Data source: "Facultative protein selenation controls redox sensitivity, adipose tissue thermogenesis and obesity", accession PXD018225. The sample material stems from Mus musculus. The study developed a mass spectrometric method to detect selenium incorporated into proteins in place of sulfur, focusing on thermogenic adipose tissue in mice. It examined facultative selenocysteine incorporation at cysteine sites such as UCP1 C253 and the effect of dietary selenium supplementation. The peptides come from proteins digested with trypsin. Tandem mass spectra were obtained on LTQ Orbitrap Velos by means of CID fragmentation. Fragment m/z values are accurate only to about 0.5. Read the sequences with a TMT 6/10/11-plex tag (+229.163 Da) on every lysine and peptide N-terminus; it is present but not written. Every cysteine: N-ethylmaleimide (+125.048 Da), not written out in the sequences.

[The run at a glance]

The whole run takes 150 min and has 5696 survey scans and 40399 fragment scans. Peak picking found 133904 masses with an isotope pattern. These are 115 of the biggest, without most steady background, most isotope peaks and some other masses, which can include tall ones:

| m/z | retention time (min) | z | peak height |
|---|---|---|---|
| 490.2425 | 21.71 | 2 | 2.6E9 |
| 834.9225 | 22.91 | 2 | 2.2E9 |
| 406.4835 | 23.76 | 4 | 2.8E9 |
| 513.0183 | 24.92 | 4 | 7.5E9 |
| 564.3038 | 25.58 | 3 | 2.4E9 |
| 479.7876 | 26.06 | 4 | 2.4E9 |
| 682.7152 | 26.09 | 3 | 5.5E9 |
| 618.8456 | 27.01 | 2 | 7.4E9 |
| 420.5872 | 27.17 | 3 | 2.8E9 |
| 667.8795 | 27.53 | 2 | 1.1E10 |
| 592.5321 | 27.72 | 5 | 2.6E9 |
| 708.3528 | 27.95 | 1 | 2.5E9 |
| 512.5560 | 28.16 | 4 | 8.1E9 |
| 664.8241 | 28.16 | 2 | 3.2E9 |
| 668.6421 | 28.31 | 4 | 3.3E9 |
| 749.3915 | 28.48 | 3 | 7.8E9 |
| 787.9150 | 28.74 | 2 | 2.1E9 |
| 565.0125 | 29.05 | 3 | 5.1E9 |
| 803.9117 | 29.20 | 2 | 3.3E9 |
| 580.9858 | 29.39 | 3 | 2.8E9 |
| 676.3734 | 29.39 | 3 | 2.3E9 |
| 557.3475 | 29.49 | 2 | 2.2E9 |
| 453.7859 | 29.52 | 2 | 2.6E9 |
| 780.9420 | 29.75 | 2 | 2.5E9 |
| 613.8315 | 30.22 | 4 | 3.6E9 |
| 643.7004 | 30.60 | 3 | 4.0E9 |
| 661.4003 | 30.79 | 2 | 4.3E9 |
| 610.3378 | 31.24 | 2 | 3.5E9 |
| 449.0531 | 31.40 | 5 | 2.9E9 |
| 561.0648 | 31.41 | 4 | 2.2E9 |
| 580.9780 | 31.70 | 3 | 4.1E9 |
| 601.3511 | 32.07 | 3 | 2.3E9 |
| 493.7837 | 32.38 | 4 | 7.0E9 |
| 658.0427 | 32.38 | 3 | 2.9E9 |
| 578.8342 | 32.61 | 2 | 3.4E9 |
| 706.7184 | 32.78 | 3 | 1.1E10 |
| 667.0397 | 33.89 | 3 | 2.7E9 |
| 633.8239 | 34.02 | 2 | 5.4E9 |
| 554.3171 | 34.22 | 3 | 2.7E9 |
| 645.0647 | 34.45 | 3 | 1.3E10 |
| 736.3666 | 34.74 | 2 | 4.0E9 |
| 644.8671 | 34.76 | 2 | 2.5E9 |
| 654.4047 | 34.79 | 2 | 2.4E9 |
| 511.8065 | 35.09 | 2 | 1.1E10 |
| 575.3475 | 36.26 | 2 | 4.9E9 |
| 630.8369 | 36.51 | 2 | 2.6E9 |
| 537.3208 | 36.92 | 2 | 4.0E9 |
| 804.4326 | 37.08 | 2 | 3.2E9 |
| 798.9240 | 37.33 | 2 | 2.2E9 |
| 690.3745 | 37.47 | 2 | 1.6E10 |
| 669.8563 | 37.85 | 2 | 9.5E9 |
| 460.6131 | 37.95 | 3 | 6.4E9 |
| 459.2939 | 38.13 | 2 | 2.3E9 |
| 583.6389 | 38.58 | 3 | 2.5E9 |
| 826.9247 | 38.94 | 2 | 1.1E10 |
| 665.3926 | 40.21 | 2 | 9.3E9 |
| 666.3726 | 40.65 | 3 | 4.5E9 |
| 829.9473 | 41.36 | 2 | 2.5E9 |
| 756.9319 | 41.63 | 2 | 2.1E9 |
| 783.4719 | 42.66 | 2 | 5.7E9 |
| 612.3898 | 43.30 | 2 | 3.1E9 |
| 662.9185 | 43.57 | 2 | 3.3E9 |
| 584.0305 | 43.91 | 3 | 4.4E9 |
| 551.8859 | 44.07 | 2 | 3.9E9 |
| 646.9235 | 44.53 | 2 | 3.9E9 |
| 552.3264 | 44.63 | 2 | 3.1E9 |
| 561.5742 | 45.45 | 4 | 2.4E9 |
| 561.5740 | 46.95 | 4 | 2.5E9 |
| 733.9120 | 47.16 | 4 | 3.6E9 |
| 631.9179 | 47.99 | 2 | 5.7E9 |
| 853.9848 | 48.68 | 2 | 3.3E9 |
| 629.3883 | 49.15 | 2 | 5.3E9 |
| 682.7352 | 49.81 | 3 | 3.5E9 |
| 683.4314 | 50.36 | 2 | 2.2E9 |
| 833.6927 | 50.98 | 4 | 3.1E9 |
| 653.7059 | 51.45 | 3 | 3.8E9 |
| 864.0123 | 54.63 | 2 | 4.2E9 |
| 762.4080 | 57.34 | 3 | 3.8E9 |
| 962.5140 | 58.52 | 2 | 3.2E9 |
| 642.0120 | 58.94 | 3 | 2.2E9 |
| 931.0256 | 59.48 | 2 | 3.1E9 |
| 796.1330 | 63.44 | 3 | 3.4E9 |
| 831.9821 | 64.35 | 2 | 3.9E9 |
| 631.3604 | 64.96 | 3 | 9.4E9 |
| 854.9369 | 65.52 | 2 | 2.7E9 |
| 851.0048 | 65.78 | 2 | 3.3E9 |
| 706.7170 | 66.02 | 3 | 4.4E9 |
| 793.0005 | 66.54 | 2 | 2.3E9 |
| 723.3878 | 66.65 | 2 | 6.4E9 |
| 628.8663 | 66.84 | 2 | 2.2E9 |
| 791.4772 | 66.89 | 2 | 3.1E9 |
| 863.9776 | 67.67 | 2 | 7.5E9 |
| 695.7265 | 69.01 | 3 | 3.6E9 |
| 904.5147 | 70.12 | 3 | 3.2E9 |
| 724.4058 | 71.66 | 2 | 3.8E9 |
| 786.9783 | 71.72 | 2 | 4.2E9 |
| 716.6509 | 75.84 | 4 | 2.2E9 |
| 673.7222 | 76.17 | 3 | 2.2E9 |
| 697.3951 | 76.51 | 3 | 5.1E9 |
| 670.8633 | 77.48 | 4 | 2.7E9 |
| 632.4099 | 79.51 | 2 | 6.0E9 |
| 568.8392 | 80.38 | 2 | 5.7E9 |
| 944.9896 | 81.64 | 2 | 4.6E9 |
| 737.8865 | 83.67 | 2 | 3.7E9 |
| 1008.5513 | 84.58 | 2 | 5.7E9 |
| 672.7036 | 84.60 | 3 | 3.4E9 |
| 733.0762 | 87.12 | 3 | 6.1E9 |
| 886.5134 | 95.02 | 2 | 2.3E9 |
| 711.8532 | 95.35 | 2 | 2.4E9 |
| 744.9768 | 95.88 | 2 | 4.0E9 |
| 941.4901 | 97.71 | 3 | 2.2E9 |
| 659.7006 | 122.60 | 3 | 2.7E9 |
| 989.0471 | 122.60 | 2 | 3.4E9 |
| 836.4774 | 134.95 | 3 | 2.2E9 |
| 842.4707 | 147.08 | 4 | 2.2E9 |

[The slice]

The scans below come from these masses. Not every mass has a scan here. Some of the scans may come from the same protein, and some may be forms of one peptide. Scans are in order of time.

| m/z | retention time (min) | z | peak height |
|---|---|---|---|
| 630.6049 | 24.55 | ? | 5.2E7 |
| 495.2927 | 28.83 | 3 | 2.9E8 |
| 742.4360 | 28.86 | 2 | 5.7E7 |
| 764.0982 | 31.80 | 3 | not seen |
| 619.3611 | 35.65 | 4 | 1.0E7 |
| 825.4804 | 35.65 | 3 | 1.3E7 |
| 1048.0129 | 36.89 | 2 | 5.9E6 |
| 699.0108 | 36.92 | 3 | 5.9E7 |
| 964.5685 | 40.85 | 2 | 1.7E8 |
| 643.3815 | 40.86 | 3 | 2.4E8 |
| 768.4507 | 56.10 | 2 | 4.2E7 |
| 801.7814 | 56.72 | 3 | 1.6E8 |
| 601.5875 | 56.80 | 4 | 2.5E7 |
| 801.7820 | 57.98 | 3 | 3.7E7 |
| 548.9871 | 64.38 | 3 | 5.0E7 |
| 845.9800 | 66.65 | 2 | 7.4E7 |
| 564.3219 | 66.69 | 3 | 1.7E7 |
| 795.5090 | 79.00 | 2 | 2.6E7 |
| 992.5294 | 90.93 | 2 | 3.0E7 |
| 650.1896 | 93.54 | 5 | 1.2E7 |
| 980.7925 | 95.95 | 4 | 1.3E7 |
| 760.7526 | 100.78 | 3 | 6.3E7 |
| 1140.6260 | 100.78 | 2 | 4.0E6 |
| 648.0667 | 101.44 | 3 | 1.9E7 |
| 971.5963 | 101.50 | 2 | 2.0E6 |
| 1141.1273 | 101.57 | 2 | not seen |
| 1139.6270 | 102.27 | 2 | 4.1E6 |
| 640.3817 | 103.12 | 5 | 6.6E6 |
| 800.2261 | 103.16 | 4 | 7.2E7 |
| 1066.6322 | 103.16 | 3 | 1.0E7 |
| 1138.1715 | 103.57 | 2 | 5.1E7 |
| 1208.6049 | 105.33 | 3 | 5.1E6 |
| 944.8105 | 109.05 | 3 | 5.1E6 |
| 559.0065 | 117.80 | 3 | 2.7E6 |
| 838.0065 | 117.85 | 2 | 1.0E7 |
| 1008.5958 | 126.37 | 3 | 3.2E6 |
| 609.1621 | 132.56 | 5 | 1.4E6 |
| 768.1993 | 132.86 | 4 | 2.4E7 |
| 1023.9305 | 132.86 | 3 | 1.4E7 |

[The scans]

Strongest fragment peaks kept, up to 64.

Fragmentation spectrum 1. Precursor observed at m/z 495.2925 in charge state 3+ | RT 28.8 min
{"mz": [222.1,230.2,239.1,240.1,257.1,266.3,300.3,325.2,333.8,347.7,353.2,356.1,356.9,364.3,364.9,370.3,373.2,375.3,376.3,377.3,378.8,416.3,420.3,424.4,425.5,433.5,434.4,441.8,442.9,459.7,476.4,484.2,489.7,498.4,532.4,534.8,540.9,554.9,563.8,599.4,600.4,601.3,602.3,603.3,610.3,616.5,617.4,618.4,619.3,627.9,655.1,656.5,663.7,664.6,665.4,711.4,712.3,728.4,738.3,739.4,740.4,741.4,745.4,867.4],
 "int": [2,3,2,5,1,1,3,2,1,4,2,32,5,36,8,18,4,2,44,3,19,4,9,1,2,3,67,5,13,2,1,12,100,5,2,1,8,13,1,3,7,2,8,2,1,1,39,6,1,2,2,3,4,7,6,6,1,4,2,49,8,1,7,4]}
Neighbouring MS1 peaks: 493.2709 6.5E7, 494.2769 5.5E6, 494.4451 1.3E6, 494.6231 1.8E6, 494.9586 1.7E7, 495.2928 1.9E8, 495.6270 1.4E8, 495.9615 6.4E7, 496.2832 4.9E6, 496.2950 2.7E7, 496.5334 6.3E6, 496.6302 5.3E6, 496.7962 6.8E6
Call: WWHQQIK (prob. 99%)
Explained peaks: 376.3 [y1] | 617.4 [y3] | 745.4 [y4] | 373.2 [y4++] | 441.8 [y5++] | 416.3 [b1] | 602.3 [b2] | 739.4 [b3] | 370.3 [b3++] | 867.4 [b4] | 434.4 [b4++] | 498.4 [b5++] | 554.9 [b6++] | 599.4 [y3-H2O] | 600.4 [y3-NH3] | 728.4 [y4-NH3] | 711.4 [a3] | 377.3 [y1 M+1] | 601.3 [y3-NH3 M+1] | 603.3 [b2 M+1] | 618.4 [y3 M+1] | 740.4 [b3 M+1]

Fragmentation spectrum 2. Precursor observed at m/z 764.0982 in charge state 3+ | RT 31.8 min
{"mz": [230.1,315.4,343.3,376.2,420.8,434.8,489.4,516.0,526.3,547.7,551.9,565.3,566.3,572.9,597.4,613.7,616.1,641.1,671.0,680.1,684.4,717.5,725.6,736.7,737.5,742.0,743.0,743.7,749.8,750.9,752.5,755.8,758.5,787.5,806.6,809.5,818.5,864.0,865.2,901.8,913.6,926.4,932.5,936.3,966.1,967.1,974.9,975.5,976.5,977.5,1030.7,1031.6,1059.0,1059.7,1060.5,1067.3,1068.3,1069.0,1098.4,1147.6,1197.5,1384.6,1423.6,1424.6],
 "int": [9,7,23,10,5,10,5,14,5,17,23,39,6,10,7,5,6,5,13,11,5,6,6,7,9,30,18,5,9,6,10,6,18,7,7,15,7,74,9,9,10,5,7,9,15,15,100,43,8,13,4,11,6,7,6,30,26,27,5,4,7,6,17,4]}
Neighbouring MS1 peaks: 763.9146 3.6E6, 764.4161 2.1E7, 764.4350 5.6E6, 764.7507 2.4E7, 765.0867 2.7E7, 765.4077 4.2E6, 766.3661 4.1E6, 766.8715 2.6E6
Call: KDAQELSQNTCIK (prob. 99%)
Explained peaks: 376.2 [y1] | 489.4 [y2] | 717.5 [y3] | 818.5 [y4] | 932.5 [y5] | 1147.6 [y7] | 1030.7 [b5] | 516.0 [b5++] | 616.1 [b7++] | 680.1 [b8++] | 787.5 [b10++] | 565.3 [y7-H2O++] | 684.4 [b2-H2O] | 671.0 [b8-H2O++] | 901.8 [b11++ or b4] | 758.5 [p-H2O+++]

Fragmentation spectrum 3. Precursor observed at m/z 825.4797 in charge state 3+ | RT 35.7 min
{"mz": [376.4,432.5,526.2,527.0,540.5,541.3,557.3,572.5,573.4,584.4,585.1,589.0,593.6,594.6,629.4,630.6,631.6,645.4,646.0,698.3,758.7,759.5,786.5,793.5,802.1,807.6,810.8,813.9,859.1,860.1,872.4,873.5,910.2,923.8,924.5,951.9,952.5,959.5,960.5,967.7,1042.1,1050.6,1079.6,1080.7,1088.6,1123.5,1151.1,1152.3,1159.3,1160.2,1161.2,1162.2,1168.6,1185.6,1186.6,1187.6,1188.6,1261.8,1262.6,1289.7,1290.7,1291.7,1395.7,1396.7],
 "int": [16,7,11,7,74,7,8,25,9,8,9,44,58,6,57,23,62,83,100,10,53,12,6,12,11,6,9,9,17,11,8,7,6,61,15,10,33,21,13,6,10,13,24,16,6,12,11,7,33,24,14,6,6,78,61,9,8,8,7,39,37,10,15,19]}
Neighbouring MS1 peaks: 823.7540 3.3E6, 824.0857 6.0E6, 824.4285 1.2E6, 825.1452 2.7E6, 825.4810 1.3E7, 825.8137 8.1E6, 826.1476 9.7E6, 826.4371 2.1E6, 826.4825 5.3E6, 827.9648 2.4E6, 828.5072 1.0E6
Call: YLKSEPIPESNEGPVK (prob. 99%)
Explained peaks: 376.4 [y1] | 572.5 [y3] | 629.4 [y4] | 872.4 [y6] | 959.5 [y7] | 1088.6 [y8] | 1185.6 [y9] | 593.6 [y9++] | 1395.7 [y11] | 698.3 [y11++] | 432.5 [b3++] | 1079.6 [b5] | 540.5 [b5++] | 589.0 [b6++] | 1289.7 [b7] | 645.4 [b7++] | 802.1 [b10++] | 859.1 [b11++] | 923.8 [b12++] | 952.5 [b13++] | 1168.6 [y9-NH3] | 584.4 [y9-H2O++] | 1261.8 [a7] | 758.7 [b9++ or y5] | 573.4 [y3 M+1] | 630.6 [y4 M+1] | 960.5 [y7 M+1] | 1080.7 [b5 M+1] | 1186.6 [y9 M+1] | 1290.7 [b7 M+1]

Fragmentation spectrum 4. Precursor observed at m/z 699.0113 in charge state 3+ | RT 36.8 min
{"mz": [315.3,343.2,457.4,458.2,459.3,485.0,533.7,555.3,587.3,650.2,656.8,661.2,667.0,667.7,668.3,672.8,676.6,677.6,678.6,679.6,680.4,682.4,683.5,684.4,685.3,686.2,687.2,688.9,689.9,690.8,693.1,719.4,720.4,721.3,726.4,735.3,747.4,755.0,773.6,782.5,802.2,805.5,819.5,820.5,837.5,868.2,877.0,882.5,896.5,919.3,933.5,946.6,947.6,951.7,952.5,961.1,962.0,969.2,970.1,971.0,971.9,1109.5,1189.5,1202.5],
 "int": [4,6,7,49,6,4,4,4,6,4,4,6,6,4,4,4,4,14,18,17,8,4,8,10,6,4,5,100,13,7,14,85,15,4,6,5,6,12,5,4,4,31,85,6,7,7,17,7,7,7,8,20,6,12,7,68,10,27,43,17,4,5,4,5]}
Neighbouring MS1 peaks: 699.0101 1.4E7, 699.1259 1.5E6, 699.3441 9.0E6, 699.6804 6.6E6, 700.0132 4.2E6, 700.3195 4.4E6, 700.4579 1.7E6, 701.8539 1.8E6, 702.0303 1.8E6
Call: LNFDYSYGYREPGER (prob. 99%)
Explained peaks: 458.2 [y4] | 688.9 [y11++] | 877.0 [y14++] | 457.4 [b2] | 719.4 [b4] | 882.5 [b5] | 969.2 [b6] | 1189.5 [b8] | 755.0 [b10++] | 819.5 [b11++] | 896.5 [b13++] | 961.1 [b14++] | 726.4 [y6-NH3] | 315.3 [a1] | 693.1 [p-H2O+++] | 459.3 [y4 M+1] | 720.4 [b4 M+1]

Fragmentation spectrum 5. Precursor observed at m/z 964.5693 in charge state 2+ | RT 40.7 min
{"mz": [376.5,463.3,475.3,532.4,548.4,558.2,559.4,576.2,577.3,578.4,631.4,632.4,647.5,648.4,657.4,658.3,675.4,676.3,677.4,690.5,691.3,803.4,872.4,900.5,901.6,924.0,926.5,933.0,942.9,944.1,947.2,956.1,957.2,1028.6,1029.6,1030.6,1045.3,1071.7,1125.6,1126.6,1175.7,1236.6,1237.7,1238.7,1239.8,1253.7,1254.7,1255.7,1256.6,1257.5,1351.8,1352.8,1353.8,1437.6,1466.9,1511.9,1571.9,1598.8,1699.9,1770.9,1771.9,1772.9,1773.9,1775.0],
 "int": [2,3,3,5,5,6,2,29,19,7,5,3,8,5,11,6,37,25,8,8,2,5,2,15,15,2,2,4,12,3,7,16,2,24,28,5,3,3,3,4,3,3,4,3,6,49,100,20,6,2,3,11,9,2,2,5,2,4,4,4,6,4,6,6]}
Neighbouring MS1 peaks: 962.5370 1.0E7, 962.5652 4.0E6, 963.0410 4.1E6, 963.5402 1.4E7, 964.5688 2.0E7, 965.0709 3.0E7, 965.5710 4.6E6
Call: TSGTVPQPQLLNSK (prob. 99%)
Explained peaks: 463.3 [y2] | 577.3 [y3] | 690.5 [y4] | 803.4 [y5] | 1028.6 [y7] | 1253.7 [y9] | 1352.8 [y10] | 475.3 [b3] | 576.2 [b4] | 675.4 [b5] | 900.5 [b7] | 1125.6 [b9] | 1238.7 [b10] | 1351.8 [b11] | 1236.6 [y9-NH3] | 558.2 [b4-H2O] | 657.4 [b5-H2O] | 548.4 [a4] | 647.5 [a5] | 578.4 [y3 M+1] | 691.3 [y4 M+1] | 1353.8 [y10 M+1]

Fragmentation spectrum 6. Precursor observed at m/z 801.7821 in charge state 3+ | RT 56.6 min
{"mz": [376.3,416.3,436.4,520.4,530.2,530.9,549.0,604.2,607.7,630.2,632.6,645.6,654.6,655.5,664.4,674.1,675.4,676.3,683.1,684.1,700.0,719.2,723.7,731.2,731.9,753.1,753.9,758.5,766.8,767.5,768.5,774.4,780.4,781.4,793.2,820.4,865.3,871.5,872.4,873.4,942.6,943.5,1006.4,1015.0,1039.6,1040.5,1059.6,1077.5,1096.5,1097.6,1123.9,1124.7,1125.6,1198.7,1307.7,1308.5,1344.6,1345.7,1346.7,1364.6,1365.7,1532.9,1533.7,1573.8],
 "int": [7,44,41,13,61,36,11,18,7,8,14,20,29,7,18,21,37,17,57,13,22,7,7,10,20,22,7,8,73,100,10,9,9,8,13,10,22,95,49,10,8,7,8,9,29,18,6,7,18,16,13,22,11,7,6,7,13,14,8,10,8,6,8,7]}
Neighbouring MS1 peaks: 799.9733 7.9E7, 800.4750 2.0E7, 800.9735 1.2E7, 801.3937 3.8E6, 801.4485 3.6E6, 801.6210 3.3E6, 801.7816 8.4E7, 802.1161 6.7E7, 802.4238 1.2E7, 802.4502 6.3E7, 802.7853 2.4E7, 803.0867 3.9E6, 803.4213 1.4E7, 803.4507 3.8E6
Call: KEDIDFTGPAPVCAK (prob. 99%)
Explained peaks: 376.3 [y1] | 675.4 [y3] | 774.4 [y4] | 871.5 [y5] | 436.4 [y5++] | 942.6 [y6] | 1039.6 [y7] | 520.4 [y7++] | 1096.5 [y8] | 549.0 [y8++] | 1344.6 [y10] | 416.3 [b3++] | 1059.6 [b5] | 530.2 [b5++] | 604.2 [b6++] | 1307.7 [b7] | 654.6 [b7++] | 1364.6 [b8] | 683.1 [b8++] | 731.9 [b9++] | 1532.9 [b10] | 766.8 [b10++] | 865.3 [b12++] | 674.1 [b8-H2O++] | 676.3 [y3 M+1] | 872.4 [y5 M+1] | 1040.5 [y7 M+1] | 1365.7 [b8 M+1] | 1533.7 [b10 M+1]

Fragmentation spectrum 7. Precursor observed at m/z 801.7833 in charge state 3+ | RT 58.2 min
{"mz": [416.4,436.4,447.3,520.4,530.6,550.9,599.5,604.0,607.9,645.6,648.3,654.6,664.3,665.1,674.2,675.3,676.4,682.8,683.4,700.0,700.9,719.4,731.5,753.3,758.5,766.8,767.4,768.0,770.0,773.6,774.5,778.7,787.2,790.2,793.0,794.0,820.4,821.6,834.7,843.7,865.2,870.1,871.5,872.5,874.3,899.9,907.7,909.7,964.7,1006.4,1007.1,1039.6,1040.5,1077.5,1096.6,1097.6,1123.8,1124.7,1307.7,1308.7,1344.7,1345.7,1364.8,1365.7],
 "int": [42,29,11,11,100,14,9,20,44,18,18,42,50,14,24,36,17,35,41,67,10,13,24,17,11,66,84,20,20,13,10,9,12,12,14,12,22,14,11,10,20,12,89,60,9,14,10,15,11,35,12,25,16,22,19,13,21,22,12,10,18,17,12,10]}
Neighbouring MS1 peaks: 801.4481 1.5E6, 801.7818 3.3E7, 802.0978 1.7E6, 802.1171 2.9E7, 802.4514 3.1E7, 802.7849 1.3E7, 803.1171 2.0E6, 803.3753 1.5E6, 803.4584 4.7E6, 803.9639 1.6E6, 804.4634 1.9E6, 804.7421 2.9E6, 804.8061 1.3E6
The same precursor as scan 6, but 2 min later. Recurring here: scan 6's b12++, y3, y5, y5++, y7, y7++, y8 and y10.
Call: KEDIDFTGPAPVCAK (prob. 99%)
Explained peaks: 447.3 [y2] | 675.3 [y3] | 871.5 [y5] | 436.4 [y5++] | 1039.6 [y7] | 520.4 [y7++] | 1096.6 [y8] | 599.5 [y9++] | 1344.7 [y10] | 787.2 [y12++] | 416.4 [b3++] | 530.6 [b5++] | 604.0 [b6++] | 1307.7 [b7] | 654.6 [b7++] | 1364.8 [b8] | 682.8 [b8++] | 731.5 [b9++] | 767.4 [b10++] | 865.2 [b12++] | 676.4 [y3 M+1] | 872.5 [y5 M+1] | 1040.5 [y7 M+1] | 1097.6 [y8 M+1] | 1308.7 [b7 M+1] | 1345.7 [y10 M+1] | 1365.7 [b8 M+1]

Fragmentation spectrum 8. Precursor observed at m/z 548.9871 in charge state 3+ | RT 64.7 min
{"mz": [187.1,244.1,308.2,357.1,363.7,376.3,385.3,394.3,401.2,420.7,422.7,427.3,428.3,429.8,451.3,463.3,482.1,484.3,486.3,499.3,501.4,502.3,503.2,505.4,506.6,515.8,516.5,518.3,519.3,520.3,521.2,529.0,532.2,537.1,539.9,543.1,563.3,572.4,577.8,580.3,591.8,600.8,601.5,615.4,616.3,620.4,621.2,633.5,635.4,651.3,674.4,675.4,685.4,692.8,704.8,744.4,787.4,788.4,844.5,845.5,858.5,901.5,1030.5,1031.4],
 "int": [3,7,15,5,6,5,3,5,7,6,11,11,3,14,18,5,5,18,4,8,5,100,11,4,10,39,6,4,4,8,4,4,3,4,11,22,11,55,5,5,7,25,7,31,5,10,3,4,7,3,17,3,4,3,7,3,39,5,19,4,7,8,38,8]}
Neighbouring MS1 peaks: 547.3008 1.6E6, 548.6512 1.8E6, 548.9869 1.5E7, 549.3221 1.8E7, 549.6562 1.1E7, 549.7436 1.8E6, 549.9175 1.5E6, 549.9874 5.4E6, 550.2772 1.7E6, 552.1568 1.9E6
Call: unassigned

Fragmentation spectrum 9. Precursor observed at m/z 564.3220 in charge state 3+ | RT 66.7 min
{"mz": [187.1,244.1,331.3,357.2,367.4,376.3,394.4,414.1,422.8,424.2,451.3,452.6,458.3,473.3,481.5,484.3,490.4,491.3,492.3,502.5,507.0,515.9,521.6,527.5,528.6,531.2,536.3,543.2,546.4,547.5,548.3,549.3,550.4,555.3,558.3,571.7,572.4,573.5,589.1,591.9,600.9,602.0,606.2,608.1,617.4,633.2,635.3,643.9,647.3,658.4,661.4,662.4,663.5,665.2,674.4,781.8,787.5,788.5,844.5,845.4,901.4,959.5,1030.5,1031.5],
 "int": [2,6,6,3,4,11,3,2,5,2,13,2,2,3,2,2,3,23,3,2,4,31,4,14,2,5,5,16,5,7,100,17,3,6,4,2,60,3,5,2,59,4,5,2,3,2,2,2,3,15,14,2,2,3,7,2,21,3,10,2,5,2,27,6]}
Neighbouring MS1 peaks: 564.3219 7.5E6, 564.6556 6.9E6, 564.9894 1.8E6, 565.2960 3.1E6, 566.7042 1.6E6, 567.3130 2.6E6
Call: AIEMLGGELGS[Formyl]K (prob. 90%)
Explained peaks: 376.3 [y1] | 491.3 [y2] | 548.3 [y3] | 661.4 [y4] | 424.2 [y6++] | 543.2 [b3] | 674.4 [b4] | 787.5 [b5] | 844.5 [b6] | 422.8 [b6++] | 901.4 [b7] | 451.3 [b7++] | 1030.5 [b8] | 515.9 [b8++] | 572.4 [b9++] | 600.9 [b10++] | 658.4 [b11++] | 473.3 [y2-H2O] | 492.3 [y2 M+1] | 549.3 [y3 M+1] | 662.4 [y4 M+1] | 788.5 [b5 M+1] | 845.4 [b6 M+1] | 1031.5 [b8 M+1]

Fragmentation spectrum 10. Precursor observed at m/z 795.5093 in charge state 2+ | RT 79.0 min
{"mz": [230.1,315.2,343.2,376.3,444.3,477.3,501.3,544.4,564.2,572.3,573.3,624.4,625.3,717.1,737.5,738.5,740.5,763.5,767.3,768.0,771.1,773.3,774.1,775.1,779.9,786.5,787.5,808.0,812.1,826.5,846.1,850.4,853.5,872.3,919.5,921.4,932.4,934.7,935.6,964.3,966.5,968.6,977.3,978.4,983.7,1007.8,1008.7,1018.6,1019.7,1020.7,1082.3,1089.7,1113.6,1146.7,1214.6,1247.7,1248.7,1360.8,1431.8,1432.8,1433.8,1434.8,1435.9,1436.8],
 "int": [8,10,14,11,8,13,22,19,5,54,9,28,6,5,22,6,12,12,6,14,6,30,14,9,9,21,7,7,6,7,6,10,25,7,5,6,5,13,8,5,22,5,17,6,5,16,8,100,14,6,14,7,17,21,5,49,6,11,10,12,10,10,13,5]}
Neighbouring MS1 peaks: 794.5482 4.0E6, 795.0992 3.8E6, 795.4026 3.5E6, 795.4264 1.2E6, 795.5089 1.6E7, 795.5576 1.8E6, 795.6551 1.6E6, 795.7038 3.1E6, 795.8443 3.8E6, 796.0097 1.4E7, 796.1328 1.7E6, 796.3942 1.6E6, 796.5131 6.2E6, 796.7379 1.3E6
Call: ITGAPAIIFTK (prob. 99%)
Explained peaks: 376.3 [y1] | 477.3 [y2] | 624.4 [y3] | 737.5 [y4] | 850.4 [y5] | 921.4 [y6] | 1018.6 [y7] | 1089.7 [y8] | 1146.7 [y9] | 1247.7 [y10] | 343.2 [b1] | 444.3 [b2] | 501.3 [b3] | 572.3 [b4] | 740.5 [b6] | 853.5 [b7] | 966.5 [b8] | 1113.6 [b9] | 1214.6 [b10] | 315.2 [a1] | 544.4 [a4] | 786.5 [p-H2O++] | 573.3 [b4 M+1] | 625.3 [y3 M+1] | 738.5 [y4 M+1] | 1019.7 [y7 M+1] | 1248.7 [y10 M+1]

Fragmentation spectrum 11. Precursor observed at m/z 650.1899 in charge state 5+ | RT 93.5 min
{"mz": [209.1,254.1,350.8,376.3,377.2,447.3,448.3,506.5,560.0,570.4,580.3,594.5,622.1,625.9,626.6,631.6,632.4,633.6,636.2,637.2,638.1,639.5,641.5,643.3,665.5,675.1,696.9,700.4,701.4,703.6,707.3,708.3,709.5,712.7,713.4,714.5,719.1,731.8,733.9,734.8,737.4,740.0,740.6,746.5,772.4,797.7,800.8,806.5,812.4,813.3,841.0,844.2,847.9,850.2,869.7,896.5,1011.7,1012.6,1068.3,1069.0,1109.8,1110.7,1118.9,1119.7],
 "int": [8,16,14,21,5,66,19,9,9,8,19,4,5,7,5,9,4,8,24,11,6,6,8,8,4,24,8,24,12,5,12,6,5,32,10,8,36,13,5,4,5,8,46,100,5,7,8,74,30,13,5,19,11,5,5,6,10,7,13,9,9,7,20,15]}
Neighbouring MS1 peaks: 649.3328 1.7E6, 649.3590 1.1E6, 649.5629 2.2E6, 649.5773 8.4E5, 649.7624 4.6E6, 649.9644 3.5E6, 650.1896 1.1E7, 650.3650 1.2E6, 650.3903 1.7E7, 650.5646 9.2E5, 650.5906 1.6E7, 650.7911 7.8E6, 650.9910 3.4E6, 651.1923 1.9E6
Call: no confident match

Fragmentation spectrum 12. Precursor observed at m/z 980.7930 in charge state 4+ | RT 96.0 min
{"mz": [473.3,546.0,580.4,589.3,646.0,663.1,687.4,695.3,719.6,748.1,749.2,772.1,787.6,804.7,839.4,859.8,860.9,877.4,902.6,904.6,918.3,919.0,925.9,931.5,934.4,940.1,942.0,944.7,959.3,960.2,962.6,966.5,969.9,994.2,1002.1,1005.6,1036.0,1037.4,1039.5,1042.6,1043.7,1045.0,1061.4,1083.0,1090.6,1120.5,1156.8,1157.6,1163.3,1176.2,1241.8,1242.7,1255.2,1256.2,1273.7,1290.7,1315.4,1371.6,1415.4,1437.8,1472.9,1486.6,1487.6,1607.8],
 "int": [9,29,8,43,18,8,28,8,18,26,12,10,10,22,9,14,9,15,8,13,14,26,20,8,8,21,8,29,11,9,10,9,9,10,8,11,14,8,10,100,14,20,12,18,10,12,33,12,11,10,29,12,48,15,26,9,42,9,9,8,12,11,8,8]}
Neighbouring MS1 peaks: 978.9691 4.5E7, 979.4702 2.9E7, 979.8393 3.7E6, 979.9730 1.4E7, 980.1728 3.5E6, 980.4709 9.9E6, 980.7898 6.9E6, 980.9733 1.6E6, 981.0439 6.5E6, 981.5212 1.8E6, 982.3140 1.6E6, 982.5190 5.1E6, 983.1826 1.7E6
Call: KFIQDSIFGLCPHMTEDNKDLIQGK with an M+1 precursor (prob. 99%)
Explained peaks: 787.6 [y5] | 902.6 [y6] | 687.4 [y8++] | 925.9 [y12++] | 994.2 [y13++] | 663.1 [y13+++] | 1042.6 [y14++] | 695.3 [y14+++] | 1156.8 [y15++] | 1315.4 [y18++] | 877.4 [y18+++] | 1371.6 [y19++] | 1415.4 [y20++] | 1472.9 [y21++] | 1090.6 [b5] | 546.0 [b5++] | 589.3 [b6++] | 1290.7 [b7] | 646.0 [b7++] | 1437.8 [b8] | 719.6 [b8++] | 748.1 [b9++] | 1607.8 [b10] | 804.7 [b10++] | 1036.0 [b13++] | 1045.0 [b20+++] | 1120.5 [b22+++] | 580.4 [b6-H2O++] | 1241.8 [y17++ or y7-H2O] | 1273.7 [b17++ or b7-NH3]

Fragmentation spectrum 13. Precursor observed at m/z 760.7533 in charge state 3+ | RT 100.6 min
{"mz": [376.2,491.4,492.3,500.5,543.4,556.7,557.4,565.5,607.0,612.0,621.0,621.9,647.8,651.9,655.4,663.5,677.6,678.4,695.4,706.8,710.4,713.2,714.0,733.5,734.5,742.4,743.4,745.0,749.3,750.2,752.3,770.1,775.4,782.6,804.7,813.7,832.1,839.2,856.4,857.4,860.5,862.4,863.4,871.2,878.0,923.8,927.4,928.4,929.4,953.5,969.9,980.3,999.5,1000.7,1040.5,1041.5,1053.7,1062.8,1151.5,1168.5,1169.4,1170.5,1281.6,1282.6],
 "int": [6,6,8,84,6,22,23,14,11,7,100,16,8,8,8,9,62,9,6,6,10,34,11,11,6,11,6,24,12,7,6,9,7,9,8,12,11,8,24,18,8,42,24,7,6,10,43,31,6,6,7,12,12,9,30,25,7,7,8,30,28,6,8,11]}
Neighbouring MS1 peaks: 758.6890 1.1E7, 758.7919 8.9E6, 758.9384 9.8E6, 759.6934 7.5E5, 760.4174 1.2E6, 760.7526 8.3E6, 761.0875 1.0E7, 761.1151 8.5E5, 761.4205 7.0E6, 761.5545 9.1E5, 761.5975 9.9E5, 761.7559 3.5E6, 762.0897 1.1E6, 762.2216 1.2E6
Call: LFGSVEHLQLANSYGLFR (prob. 99%)
Explained peaks: 492.3 [y4] | 655.4 [y5] | 742.4 [y6] | 856.4 [y7] | 927.4 [y8] | 1040.5 [y9] | 1168.5 [y10] | 1281.6 [y11] | 969.9 [y17++] | 733.5 [b5] | 862.4 [b6] | 999.5 [b7] | 500.5 [b7++] | 556.7 [b8++] | 621.0 [b9++] | 677.6 [b10++] | 713.2 [b11++] | 770.1 [b12++] | 813.7 [b13++] | 923.8 [b15++] | 980.3 [b16++] | 1053.7 [b17++] | 1151.5 [y10-NH3] | 734.5 [b5 M+1] | 743.4 [y6 M+1] | 863.4 [b6 M+1] | 928.4 [y8 M+1] | 1000.7 [b7 M+1]

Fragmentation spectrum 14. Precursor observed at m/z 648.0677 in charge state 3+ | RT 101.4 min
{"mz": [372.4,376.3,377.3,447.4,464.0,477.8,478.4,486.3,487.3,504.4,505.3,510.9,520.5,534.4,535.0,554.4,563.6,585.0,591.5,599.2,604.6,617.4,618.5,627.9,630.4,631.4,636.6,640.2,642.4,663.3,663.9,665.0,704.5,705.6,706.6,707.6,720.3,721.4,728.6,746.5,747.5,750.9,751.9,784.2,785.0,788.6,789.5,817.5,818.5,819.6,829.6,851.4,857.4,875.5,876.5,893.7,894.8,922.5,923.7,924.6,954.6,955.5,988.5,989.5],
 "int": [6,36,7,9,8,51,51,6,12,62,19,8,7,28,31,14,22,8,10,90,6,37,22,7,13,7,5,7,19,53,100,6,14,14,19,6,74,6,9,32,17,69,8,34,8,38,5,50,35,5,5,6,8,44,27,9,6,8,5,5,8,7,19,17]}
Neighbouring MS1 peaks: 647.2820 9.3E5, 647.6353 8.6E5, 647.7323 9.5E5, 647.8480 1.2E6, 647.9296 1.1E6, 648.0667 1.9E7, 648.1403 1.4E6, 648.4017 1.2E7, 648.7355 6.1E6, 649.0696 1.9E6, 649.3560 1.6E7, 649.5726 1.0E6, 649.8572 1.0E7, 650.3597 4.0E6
Call: LFTILHLEEIQK (prob. 99%)
Explained peaks: 376.3 [y1] | 504.4 [y2] | 617.4 [y3] | 746.5 [y4] | 875.5 [y5] | 988.5 [y6] | 563.6 [y7++] | 591.5 [b3] | 704.5 [b4] | 817.5 [b5] | 954.6 [b6] | 477.8 [b6++] | 534.4 [b7++] | 599.2 [b8++] | 663.3 [b9++] | 720.3 [b10++] | 784.2 [b11++] | 487.3 [y2-NH3] | 554.4 [y7-H2O++] | 642.4 [p-H2O+++] | 377.3 [y1 M+1] | 505.3 [y2 M+1] | 747.5 [y4 M+1] | 876.5 [y5 M+1]

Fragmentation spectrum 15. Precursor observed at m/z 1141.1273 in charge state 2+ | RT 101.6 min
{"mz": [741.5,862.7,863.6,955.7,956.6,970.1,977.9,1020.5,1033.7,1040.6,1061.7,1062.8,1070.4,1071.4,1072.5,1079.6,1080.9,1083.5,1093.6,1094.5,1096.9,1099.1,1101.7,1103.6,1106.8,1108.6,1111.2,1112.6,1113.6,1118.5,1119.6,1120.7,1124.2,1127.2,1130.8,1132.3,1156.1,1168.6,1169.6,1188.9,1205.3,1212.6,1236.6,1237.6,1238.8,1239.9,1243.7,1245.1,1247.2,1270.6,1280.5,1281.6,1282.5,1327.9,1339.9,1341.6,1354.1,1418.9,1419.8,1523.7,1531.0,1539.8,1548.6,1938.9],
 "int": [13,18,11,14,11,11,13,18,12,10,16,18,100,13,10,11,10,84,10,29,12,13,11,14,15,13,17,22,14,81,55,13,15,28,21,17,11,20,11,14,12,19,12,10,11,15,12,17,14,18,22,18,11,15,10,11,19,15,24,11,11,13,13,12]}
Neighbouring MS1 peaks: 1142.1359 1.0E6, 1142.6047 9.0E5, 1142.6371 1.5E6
Call: LFGSVEHLQLANSYGLFR with an M+1 precursor (prob. 75%); else anything else (prob. 25%)
Explained peaks: 1040.6 [y9] | 1168.6 [y10] | 1281.6 [y11] | 1418.9 [y12] | 1112.6 [b8] | 1094.5 [b8-H2O] | 1113.6 [b8 M+1] | 1169.6 [y10 M+1] | 1282.5 [y11 M+1]

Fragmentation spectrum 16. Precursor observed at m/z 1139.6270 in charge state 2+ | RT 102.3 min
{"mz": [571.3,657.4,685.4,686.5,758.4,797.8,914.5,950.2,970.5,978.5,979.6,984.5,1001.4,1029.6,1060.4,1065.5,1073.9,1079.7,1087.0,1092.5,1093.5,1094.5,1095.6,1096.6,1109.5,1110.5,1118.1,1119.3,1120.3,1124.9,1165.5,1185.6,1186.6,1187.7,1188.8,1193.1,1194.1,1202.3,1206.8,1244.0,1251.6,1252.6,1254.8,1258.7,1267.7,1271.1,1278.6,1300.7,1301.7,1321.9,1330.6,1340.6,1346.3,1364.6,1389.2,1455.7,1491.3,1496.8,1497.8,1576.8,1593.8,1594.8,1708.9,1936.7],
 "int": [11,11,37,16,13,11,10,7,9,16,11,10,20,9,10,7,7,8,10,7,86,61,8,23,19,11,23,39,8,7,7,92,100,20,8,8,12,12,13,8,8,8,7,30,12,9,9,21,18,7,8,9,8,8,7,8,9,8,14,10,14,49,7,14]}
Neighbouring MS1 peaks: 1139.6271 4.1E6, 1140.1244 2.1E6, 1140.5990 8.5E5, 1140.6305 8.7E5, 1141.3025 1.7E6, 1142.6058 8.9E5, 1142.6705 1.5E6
Call: LCNPPVN[Deamidated]AISPTVITEVR (prob. 75%); else anything else (prob. 25%)
Explained peaks: 914.5 [y8] | 1001.4 [y9] | 1185.6 [y11] | 1300.7 [y12] | 1496.8 [y14] | 1593.8 [y15] | 797.8 [y15++] | 571.3 [b2] | 685.4 [b3] | 978.5 [b6] | 1093.5 [b7] | 1364.6 [b10] | 984.5 [y9-NH3] | 1096.6 [y10-H2O] | 1576.8 [y15-NH3] | 657.4 [a3] | 1065.5 [a7] | 686.5 [b3 M+1] | 979.6 [b6 M+1] | 1094.5 [b7 M+1] | 1301.7 [y12 M+1]

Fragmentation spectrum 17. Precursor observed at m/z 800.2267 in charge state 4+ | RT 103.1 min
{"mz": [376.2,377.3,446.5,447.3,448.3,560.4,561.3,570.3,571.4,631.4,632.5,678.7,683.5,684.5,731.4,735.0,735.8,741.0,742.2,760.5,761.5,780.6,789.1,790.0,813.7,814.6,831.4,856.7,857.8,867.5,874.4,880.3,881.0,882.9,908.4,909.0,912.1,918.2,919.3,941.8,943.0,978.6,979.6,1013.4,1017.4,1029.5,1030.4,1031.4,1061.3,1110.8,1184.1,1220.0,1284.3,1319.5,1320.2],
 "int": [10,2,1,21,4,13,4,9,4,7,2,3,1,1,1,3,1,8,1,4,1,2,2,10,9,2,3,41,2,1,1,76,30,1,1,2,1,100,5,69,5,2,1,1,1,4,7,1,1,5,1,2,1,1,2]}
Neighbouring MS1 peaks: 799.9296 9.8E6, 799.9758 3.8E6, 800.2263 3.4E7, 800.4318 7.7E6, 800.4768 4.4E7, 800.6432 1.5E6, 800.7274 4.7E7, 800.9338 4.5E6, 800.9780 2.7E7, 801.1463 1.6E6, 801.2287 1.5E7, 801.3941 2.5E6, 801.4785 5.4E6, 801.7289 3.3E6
Call: RILNKPVPSLPNMDSVFAEAIAK (prob. 99%)
Explained peaks: 376.2 [y1] | 447.3 [y2] | 560.4 [y3] | 631.4 [y4] | 760.5 [y5] | 831.4 [y6] | 678.7 [b14+++] | 1110.8 [b16++] | 741.0 [b16+++] | 790.0 [b17+++] | 813.7 [b18+++] | 856.7 [b19+++] | 880.3 [b20+++] | 918.2 [b21+++] | 941.8 [b22+++] | 377.3 [y1 M+1] | 448.3 [y2 M+1] | 561.3 [y3 M+1] | 632.5 [y4 M+1] | 761.5 [y5 M+1]

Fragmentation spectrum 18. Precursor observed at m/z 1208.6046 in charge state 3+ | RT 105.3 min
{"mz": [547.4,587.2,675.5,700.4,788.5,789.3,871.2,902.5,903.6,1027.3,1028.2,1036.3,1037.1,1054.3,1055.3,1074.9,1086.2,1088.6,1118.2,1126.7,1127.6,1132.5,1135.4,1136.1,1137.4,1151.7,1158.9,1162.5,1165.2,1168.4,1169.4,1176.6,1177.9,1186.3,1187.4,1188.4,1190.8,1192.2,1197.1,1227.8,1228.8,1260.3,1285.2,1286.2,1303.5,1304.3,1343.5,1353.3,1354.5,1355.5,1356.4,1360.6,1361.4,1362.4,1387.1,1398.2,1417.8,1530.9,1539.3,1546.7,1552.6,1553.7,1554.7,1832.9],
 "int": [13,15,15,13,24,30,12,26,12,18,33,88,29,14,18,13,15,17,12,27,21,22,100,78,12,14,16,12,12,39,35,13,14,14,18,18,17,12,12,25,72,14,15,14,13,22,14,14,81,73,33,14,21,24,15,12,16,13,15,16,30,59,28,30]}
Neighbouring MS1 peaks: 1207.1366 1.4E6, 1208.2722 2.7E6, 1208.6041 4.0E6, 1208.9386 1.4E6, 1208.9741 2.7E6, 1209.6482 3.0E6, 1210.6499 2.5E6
Call: ASDFSDMANWPTPGELVNTGSQSVINQGNK with an M+1 precursor (prob. 45%); else ASDFSDMAN[Deamidated]WPTPGELVNTGSQSVINQGNK (prob. 25%); else ASDFSDMANWPTPGELVN[Deamidated]TGSQSVINQGNK (prob. 10%); else anything else (prob. 20%)
Explained peaks (first sequence): 547.4 [y3] | 789.3 [y5] | 902.5 [y6] | 1088.6 [y8] | 1303.5 [y10] | 1360.6 [y11] | 788.5 [y13++] | 1036.3 [y18++] | 1135.4 [y20++] | 1285.2 [y22++] | 1168.4 [b9] | 1354.5 [b10] | 1552.6 [b12] | 1132.5 [b19++] | 1417.8 [b25++] | 1151.7 [b20-H2O++] | 903.6 [y6 M+1] | 1169.4 [b9 M+1] | 1355.5 [b10 M+1]

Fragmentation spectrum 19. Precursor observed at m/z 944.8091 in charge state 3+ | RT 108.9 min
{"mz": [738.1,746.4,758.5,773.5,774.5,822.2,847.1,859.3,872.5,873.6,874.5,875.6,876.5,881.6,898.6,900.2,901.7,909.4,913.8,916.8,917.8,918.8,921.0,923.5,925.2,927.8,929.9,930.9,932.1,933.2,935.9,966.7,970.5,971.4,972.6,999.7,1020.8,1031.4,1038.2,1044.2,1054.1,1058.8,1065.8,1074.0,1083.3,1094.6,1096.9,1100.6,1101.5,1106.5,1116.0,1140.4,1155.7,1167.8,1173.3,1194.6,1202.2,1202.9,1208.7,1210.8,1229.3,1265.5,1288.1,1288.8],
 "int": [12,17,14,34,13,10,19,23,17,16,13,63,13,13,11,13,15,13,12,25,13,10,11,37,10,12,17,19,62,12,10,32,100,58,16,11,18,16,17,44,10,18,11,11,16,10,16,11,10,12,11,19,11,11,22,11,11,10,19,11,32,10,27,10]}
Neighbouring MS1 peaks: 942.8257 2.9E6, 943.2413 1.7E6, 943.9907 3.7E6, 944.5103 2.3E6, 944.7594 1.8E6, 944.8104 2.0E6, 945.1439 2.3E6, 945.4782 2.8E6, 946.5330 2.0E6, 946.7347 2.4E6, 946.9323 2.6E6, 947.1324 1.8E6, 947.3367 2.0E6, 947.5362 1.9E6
Call: GMQVINPM[Oxidation]GWDAFGLPAENAAIER (prob. 55%); else GM[Oxidation]QVINPMGWDAFGLPAENAAIER (prob. 30%)
Same sequence; the site is what is uncertain.
Explained peaks (first sequence): 970.5 [y9] | 1140.4 [y11] | 1038.2 [y19++] | 1094.6 [y20++] | 758.5 [b5] | 872.5 [b6] | 773.5 [b12++] | 847.1 [b13++] | 875.6 [b14++] | 932.1 [b15++] | 971.4 [y9 M+1]

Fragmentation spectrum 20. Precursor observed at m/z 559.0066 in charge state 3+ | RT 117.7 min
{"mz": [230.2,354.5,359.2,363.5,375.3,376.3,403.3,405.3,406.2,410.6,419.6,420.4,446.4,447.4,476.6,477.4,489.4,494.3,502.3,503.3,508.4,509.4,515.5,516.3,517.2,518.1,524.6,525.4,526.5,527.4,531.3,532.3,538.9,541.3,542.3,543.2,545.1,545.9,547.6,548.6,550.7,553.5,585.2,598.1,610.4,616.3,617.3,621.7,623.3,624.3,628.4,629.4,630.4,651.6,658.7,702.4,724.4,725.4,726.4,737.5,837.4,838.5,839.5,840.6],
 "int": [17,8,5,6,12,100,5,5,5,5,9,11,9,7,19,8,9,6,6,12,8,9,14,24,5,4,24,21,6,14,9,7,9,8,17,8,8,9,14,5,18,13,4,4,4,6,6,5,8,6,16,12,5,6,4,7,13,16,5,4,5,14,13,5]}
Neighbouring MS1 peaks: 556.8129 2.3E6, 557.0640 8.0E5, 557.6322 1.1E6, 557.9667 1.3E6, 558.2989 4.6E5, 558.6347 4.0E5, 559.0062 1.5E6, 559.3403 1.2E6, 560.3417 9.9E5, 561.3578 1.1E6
Call: AILTPILTDFSVR (prob. 99%)
Explained peaks: 508.4 [y4] | 623.3 [y5] | 724.4 [y6] | 837.4 [y7] | 524.6 [y9++] | 527.4 [b3] | 628.4 [b4] | 725.4 [b5] | 838.5 [b6] | 476.6 [b7++] | 509.4 [b3-H2O] | 610.4 [b4-H2O] | 419.6 [y7++ or b6++] | 726.4 [b5 M+1]

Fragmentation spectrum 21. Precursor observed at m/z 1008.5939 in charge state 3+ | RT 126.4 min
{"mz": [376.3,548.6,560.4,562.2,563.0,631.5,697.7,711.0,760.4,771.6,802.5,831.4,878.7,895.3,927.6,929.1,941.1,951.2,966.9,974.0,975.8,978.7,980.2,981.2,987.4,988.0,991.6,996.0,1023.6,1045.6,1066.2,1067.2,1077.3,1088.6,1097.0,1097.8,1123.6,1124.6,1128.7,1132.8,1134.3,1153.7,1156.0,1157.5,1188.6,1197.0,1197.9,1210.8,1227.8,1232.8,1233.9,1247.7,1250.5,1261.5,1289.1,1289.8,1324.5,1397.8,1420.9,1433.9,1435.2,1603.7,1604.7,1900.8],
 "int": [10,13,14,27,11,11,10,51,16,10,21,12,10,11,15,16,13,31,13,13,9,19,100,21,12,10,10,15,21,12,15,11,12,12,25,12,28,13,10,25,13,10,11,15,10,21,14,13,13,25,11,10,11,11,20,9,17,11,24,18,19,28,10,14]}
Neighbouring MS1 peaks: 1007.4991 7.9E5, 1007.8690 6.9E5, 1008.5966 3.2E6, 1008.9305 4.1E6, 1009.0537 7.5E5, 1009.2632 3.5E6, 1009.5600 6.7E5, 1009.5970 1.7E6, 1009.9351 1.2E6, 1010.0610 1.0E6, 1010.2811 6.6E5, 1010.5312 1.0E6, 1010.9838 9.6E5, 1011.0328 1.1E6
Against scan 17, the neutral mass is about 174.12 Da lighter. The peaks in common include that scan's y1, y3, y5 and y6. Moved by the same mass, divided by the ion's charge: that scan's b16++ to 1023.6 (b15++ here).
Call: ILNKPVPSLPNMDS[Dehydrated]VFAEAIAK (prob. 50%); else ILNKPVPSLPNMD[Dehydrated]SVFAEAIAK (prob. 35%)
Same sequence; the site is what is uncertain.
Explained peaks (first sequence): 376.3 [y1] | 560.4 [y3] | 760.4 [y5] | 831.4 [y6] | 978.7 [y7] | 1261.5 [y10] | 1603.7 [y13] | 802.5 [y13++] | 1900.8 [y16] | 951.2 [y16++] | 1227.8 [y19++] | 927.6 [b4] | 1123.6 [b6] | 1420.9 [b9] | 711.0 [b9++] | 974.0 [b14++] | 1023.6 [b15++] | 1097.0 [b16++] | 1132.8 [b17++] | 1197.0 [b18++] | 1232.8 [b19++] | 1289.1 [b20++] | 631.5 [y4 or y10++] | 1124.6 [b6 M+1] | 1604.7 [y13 M+1]

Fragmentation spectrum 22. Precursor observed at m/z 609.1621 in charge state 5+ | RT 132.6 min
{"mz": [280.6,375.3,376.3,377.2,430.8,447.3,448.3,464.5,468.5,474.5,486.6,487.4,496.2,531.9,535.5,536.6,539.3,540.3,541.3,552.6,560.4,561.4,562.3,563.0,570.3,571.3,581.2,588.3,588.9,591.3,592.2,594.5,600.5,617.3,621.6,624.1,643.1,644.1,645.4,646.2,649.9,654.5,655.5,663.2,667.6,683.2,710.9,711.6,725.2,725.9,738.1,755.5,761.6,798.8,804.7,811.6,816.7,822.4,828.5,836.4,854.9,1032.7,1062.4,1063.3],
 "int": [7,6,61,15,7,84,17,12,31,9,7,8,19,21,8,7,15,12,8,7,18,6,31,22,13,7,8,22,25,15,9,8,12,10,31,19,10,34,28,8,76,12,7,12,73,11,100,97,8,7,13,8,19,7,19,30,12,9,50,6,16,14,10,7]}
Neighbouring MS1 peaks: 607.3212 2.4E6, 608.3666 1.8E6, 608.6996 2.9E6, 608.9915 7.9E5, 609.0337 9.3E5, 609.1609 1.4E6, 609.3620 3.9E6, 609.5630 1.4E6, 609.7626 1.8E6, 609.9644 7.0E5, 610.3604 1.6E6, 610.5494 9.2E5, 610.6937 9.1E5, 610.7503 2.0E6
Compared with scan 17, the neutral mass is about 156.10 Da lighter. Shared peaks include scan 17's y1, y2 and y3. Moved by the same mass, divided by the ion's charge: scan 17's b16++ to 1032.7 (b15++ here).
Call: ILNKPVPSLPNMDSVFAEAIAK (prob. 99%)
Explained peaks: 376.3 [y1] | 447.3 [y2] | 560.4 [y3] | 539.3 [y8++] | 811.6 [y13++] | 570.3 [b3] | 464.5 [b4++] | 562.3 [b6++] | 654.5 [b8++] | 710.9 [b9++] | 816.7 [b11++] | 1032.7 [b15++] | 377.2 [y1 M+1] | 448.3 [y2 M+1] | 561.4 [y3 M+1]

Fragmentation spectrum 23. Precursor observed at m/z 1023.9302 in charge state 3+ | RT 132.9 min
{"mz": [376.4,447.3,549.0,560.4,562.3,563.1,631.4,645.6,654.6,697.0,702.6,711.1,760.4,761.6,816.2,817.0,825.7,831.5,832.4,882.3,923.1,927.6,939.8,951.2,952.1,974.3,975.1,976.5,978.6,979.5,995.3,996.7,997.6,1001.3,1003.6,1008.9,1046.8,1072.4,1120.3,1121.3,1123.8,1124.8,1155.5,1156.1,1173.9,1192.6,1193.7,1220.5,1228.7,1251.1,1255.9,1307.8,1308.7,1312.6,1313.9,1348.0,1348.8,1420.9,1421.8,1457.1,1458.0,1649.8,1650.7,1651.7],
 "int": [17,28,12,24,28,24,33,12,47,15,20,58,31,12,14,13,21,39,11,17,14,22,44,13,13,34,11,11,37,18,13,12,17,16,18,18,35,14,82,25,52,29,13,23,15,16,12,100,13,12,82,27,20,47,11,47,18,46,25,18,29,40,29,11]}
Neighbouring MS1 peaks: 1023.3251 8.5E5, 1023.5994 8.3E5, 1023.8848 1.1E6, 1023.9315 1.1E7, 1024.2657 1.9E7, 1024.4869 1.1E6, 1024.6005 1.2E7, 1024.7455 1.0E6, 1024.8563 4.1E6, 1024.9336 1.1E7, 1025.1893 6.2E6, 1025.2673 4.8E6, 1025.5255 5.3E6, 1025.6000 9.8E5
Relative to scan 22, the neutral mass is about 27.99 Da heavier. Recurring here: that scan's b6++, b9++, y1, y2 and y3. Shifted by that mass, divided by the ion's charge: scan 22's b15++ to 1046.8, y13++ to 825.7.
Call: ILNKPVPSLPNMDS[Formyl]VFAEAIAK (prob. 90%)
Explained peaks: 376.4 [y1] | 447.3 [y2] | 560.4 [y3] | 631.4 [y4] | 760.4 [y5] | 831.5 [y6] | 978.6 [y7] | 1192.6 [y9] | 1649.8 [y13] | 825.7 [y13++] | 974.3 [y16++] | 1072.4 [y18++] | 1251.1 [y19++] | 927.6 [b4] | 1123.8 [b6] | 562.3 [b6++] | 1420.9 [b9] | 711.1 [b9++] | 939.8 [b13++] | 1046.8 [b15++] | 1120.3 [b16++] | 1156.1 [b17++] | 1220.5 [b18++] | 1255.9 [b19++] | 1312.6 [b20++] | 1348.0 [b21++] | 996.7 [a5] | 654.6 [b8++ or y10++] | 882.3 [b12++ or y14++] | 1307.8 [b8 or y20++] | 761.6 [y5 M+1] | 832.4 [y6 M+1] | 979.5 [y7 M+1] | 1124.8 [b6 M+1] | 1193.7 [y9 M+1] | 1421.8 [b9 M+1] | 1650.7 [y13 M+1]

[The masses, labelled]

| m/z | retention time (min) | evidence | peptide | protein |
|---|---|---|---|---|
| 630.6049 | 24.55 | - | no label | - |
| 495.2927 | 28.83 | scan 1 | WWHQQIK | Lars2 |
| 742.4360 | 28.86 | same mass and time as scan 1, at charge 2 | WWHQQIK | Lars2 |
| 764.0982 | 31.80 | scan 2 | KDAQELSQNTCIK | Ddx21 |
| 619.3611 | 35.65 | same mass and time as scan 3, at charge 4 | YLKSEPIPESNEGPVK | Pdia3 |
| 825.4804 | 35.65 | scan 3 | YLKSEPIPESNEGPVK | Pdia3 |
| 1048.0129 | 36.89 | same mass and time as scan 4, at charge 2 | LNFDYSYGYREPGER | Larp1b |
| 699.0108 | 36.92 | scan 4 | LNFDYSYGYREPGER | Larp1b |
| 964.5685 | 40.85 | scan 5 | TSGTVPQPQLLNSK | Lars2 |
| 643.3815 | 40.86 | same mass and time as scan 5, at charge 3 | TSGTVPQPQLLNSK | Lars2 |
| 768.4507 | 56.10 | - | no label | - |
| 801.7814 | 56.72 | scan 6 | KEDIDFTGPAPVCAK | Lars2 |
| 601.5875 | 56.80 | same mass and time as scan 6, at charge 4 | KEDIDFTGPAPVCAK | Lars2 |
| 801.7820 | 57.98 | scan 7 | KEDIDFTGPAPVCAK | Lars2 |
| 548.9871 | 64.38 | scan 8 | no label | - |
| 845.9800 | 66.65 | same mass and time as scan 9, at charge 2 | AIEMLGGELGS[Formyl]K | Fh |
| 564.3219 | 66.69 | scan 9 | AIEMLGGELGS[Formyl]K | Fh |
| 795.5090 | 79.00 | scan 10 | ITGAPAIIFTK | Vps13b |
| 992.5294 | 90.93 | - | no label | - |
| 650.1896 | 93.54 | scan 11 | no label | - |
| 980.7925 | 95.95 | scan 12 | KFIQDSIFGLCPHMTEDNKDLIQGK with an M+1 precursor | Pdia3 |
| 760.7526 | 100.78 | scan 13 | LFGSVEHLQLANSYGLFR | Lmf2 |
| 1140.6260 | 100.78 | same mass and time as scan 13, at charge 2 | LFGSVEHLQLANSYGLFR | Lmf2 |
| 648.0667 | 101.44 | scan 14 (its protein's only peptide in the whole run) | LFTILHLEEIQK | Mcub (rests on one peptide) |
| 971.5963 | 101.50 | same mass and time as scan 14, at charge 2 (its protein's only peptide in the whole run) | LFTILHLEEIQK | Mcub (rests on one peptide) |
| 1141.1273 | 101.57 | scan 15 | LFGSVEHLQLANSYGLFR with an M+1 precursor (uncertain) | Lmf2, if the peptide is right |
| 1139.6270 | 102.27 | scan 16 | LCNPPVN[Deamidated]AISPTVITEVR (uncertain) | Ehhadh, if the peptide is right |
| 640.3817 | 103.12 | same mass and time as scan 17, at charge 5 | RILNKPVPSLPNMDSVFAEAIAK | Ehhadh |
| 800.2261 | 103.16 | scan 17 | RILNKPVPSLPNMDSVFAEAIAK | Ehhadh |
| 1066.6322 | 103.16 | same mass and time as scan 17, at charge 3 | RILNKPVPSLPNMDSVFAEAIAK | Ehhadh |
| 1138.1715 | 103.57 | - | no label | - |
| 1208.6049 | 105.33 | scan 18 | ASDFSDMANWPTPGELVNTGSQSVINQGNK with an M+1 precursor (only a guess) | Larp1b, if the peptide is right |
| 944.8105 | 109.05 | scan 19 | GMQVINPM[Oxidation]GWDAFGLPAENAAIER (site uncertain) | Lars2 |
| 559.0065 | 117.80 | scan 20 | AILTPILTDFSVR | Vps13b |
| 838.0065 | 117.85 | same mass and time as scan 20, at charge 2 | AILTPILTDFSVR | Vps13b |
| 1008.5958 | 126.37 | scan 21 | ILNKPVPSLPNMDS[Dehydrated]VFAEAIAK (site uncertain) | Ehhadh |
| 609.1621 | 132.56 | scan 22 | ILNKPVPSLPNMDSVFAEAIAK | Ehhadh |
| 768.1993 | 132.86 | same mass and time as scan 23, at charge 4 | ILNKPVPSLPNMDS[Formyl]VFAEAIAK | Ehhadh |
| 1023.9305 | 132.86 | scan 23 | ILNKPVPSLPNMDS[Formyl]VFAEAIAK | Ehhadh |

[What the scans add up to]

- Scans 1, 5, 6, 7 and 19: 4 peptides of Probable leucine--tRNA ligase, mitochondrial (Lars2, Q8VDC0). These scans cover residues 61-67, 118-141, 613-627 and 706-719 of its 902 residues.
- Scans 3 and 12: 2 peptides of Protein disulfide-isomerase A3 (Pdia3, P27773). These scans cover residues 234-258 and 364-379 of its 505 residues.
- Scans 10 and 20: 2 peptides of Intermembrane lipid transfer protein VPS13B (Vps13b, Q80TY5). These scans cover residues 1658-1681 of its 3993 residues.
- Scans 17, 21, 22 and 23: 2 peptides of Peroxisomal bifunctional enzyme (Ehhadh, Q9DBM2). These scans cover residues 195-217 of its 718 residues. Scan 16 may belong here too.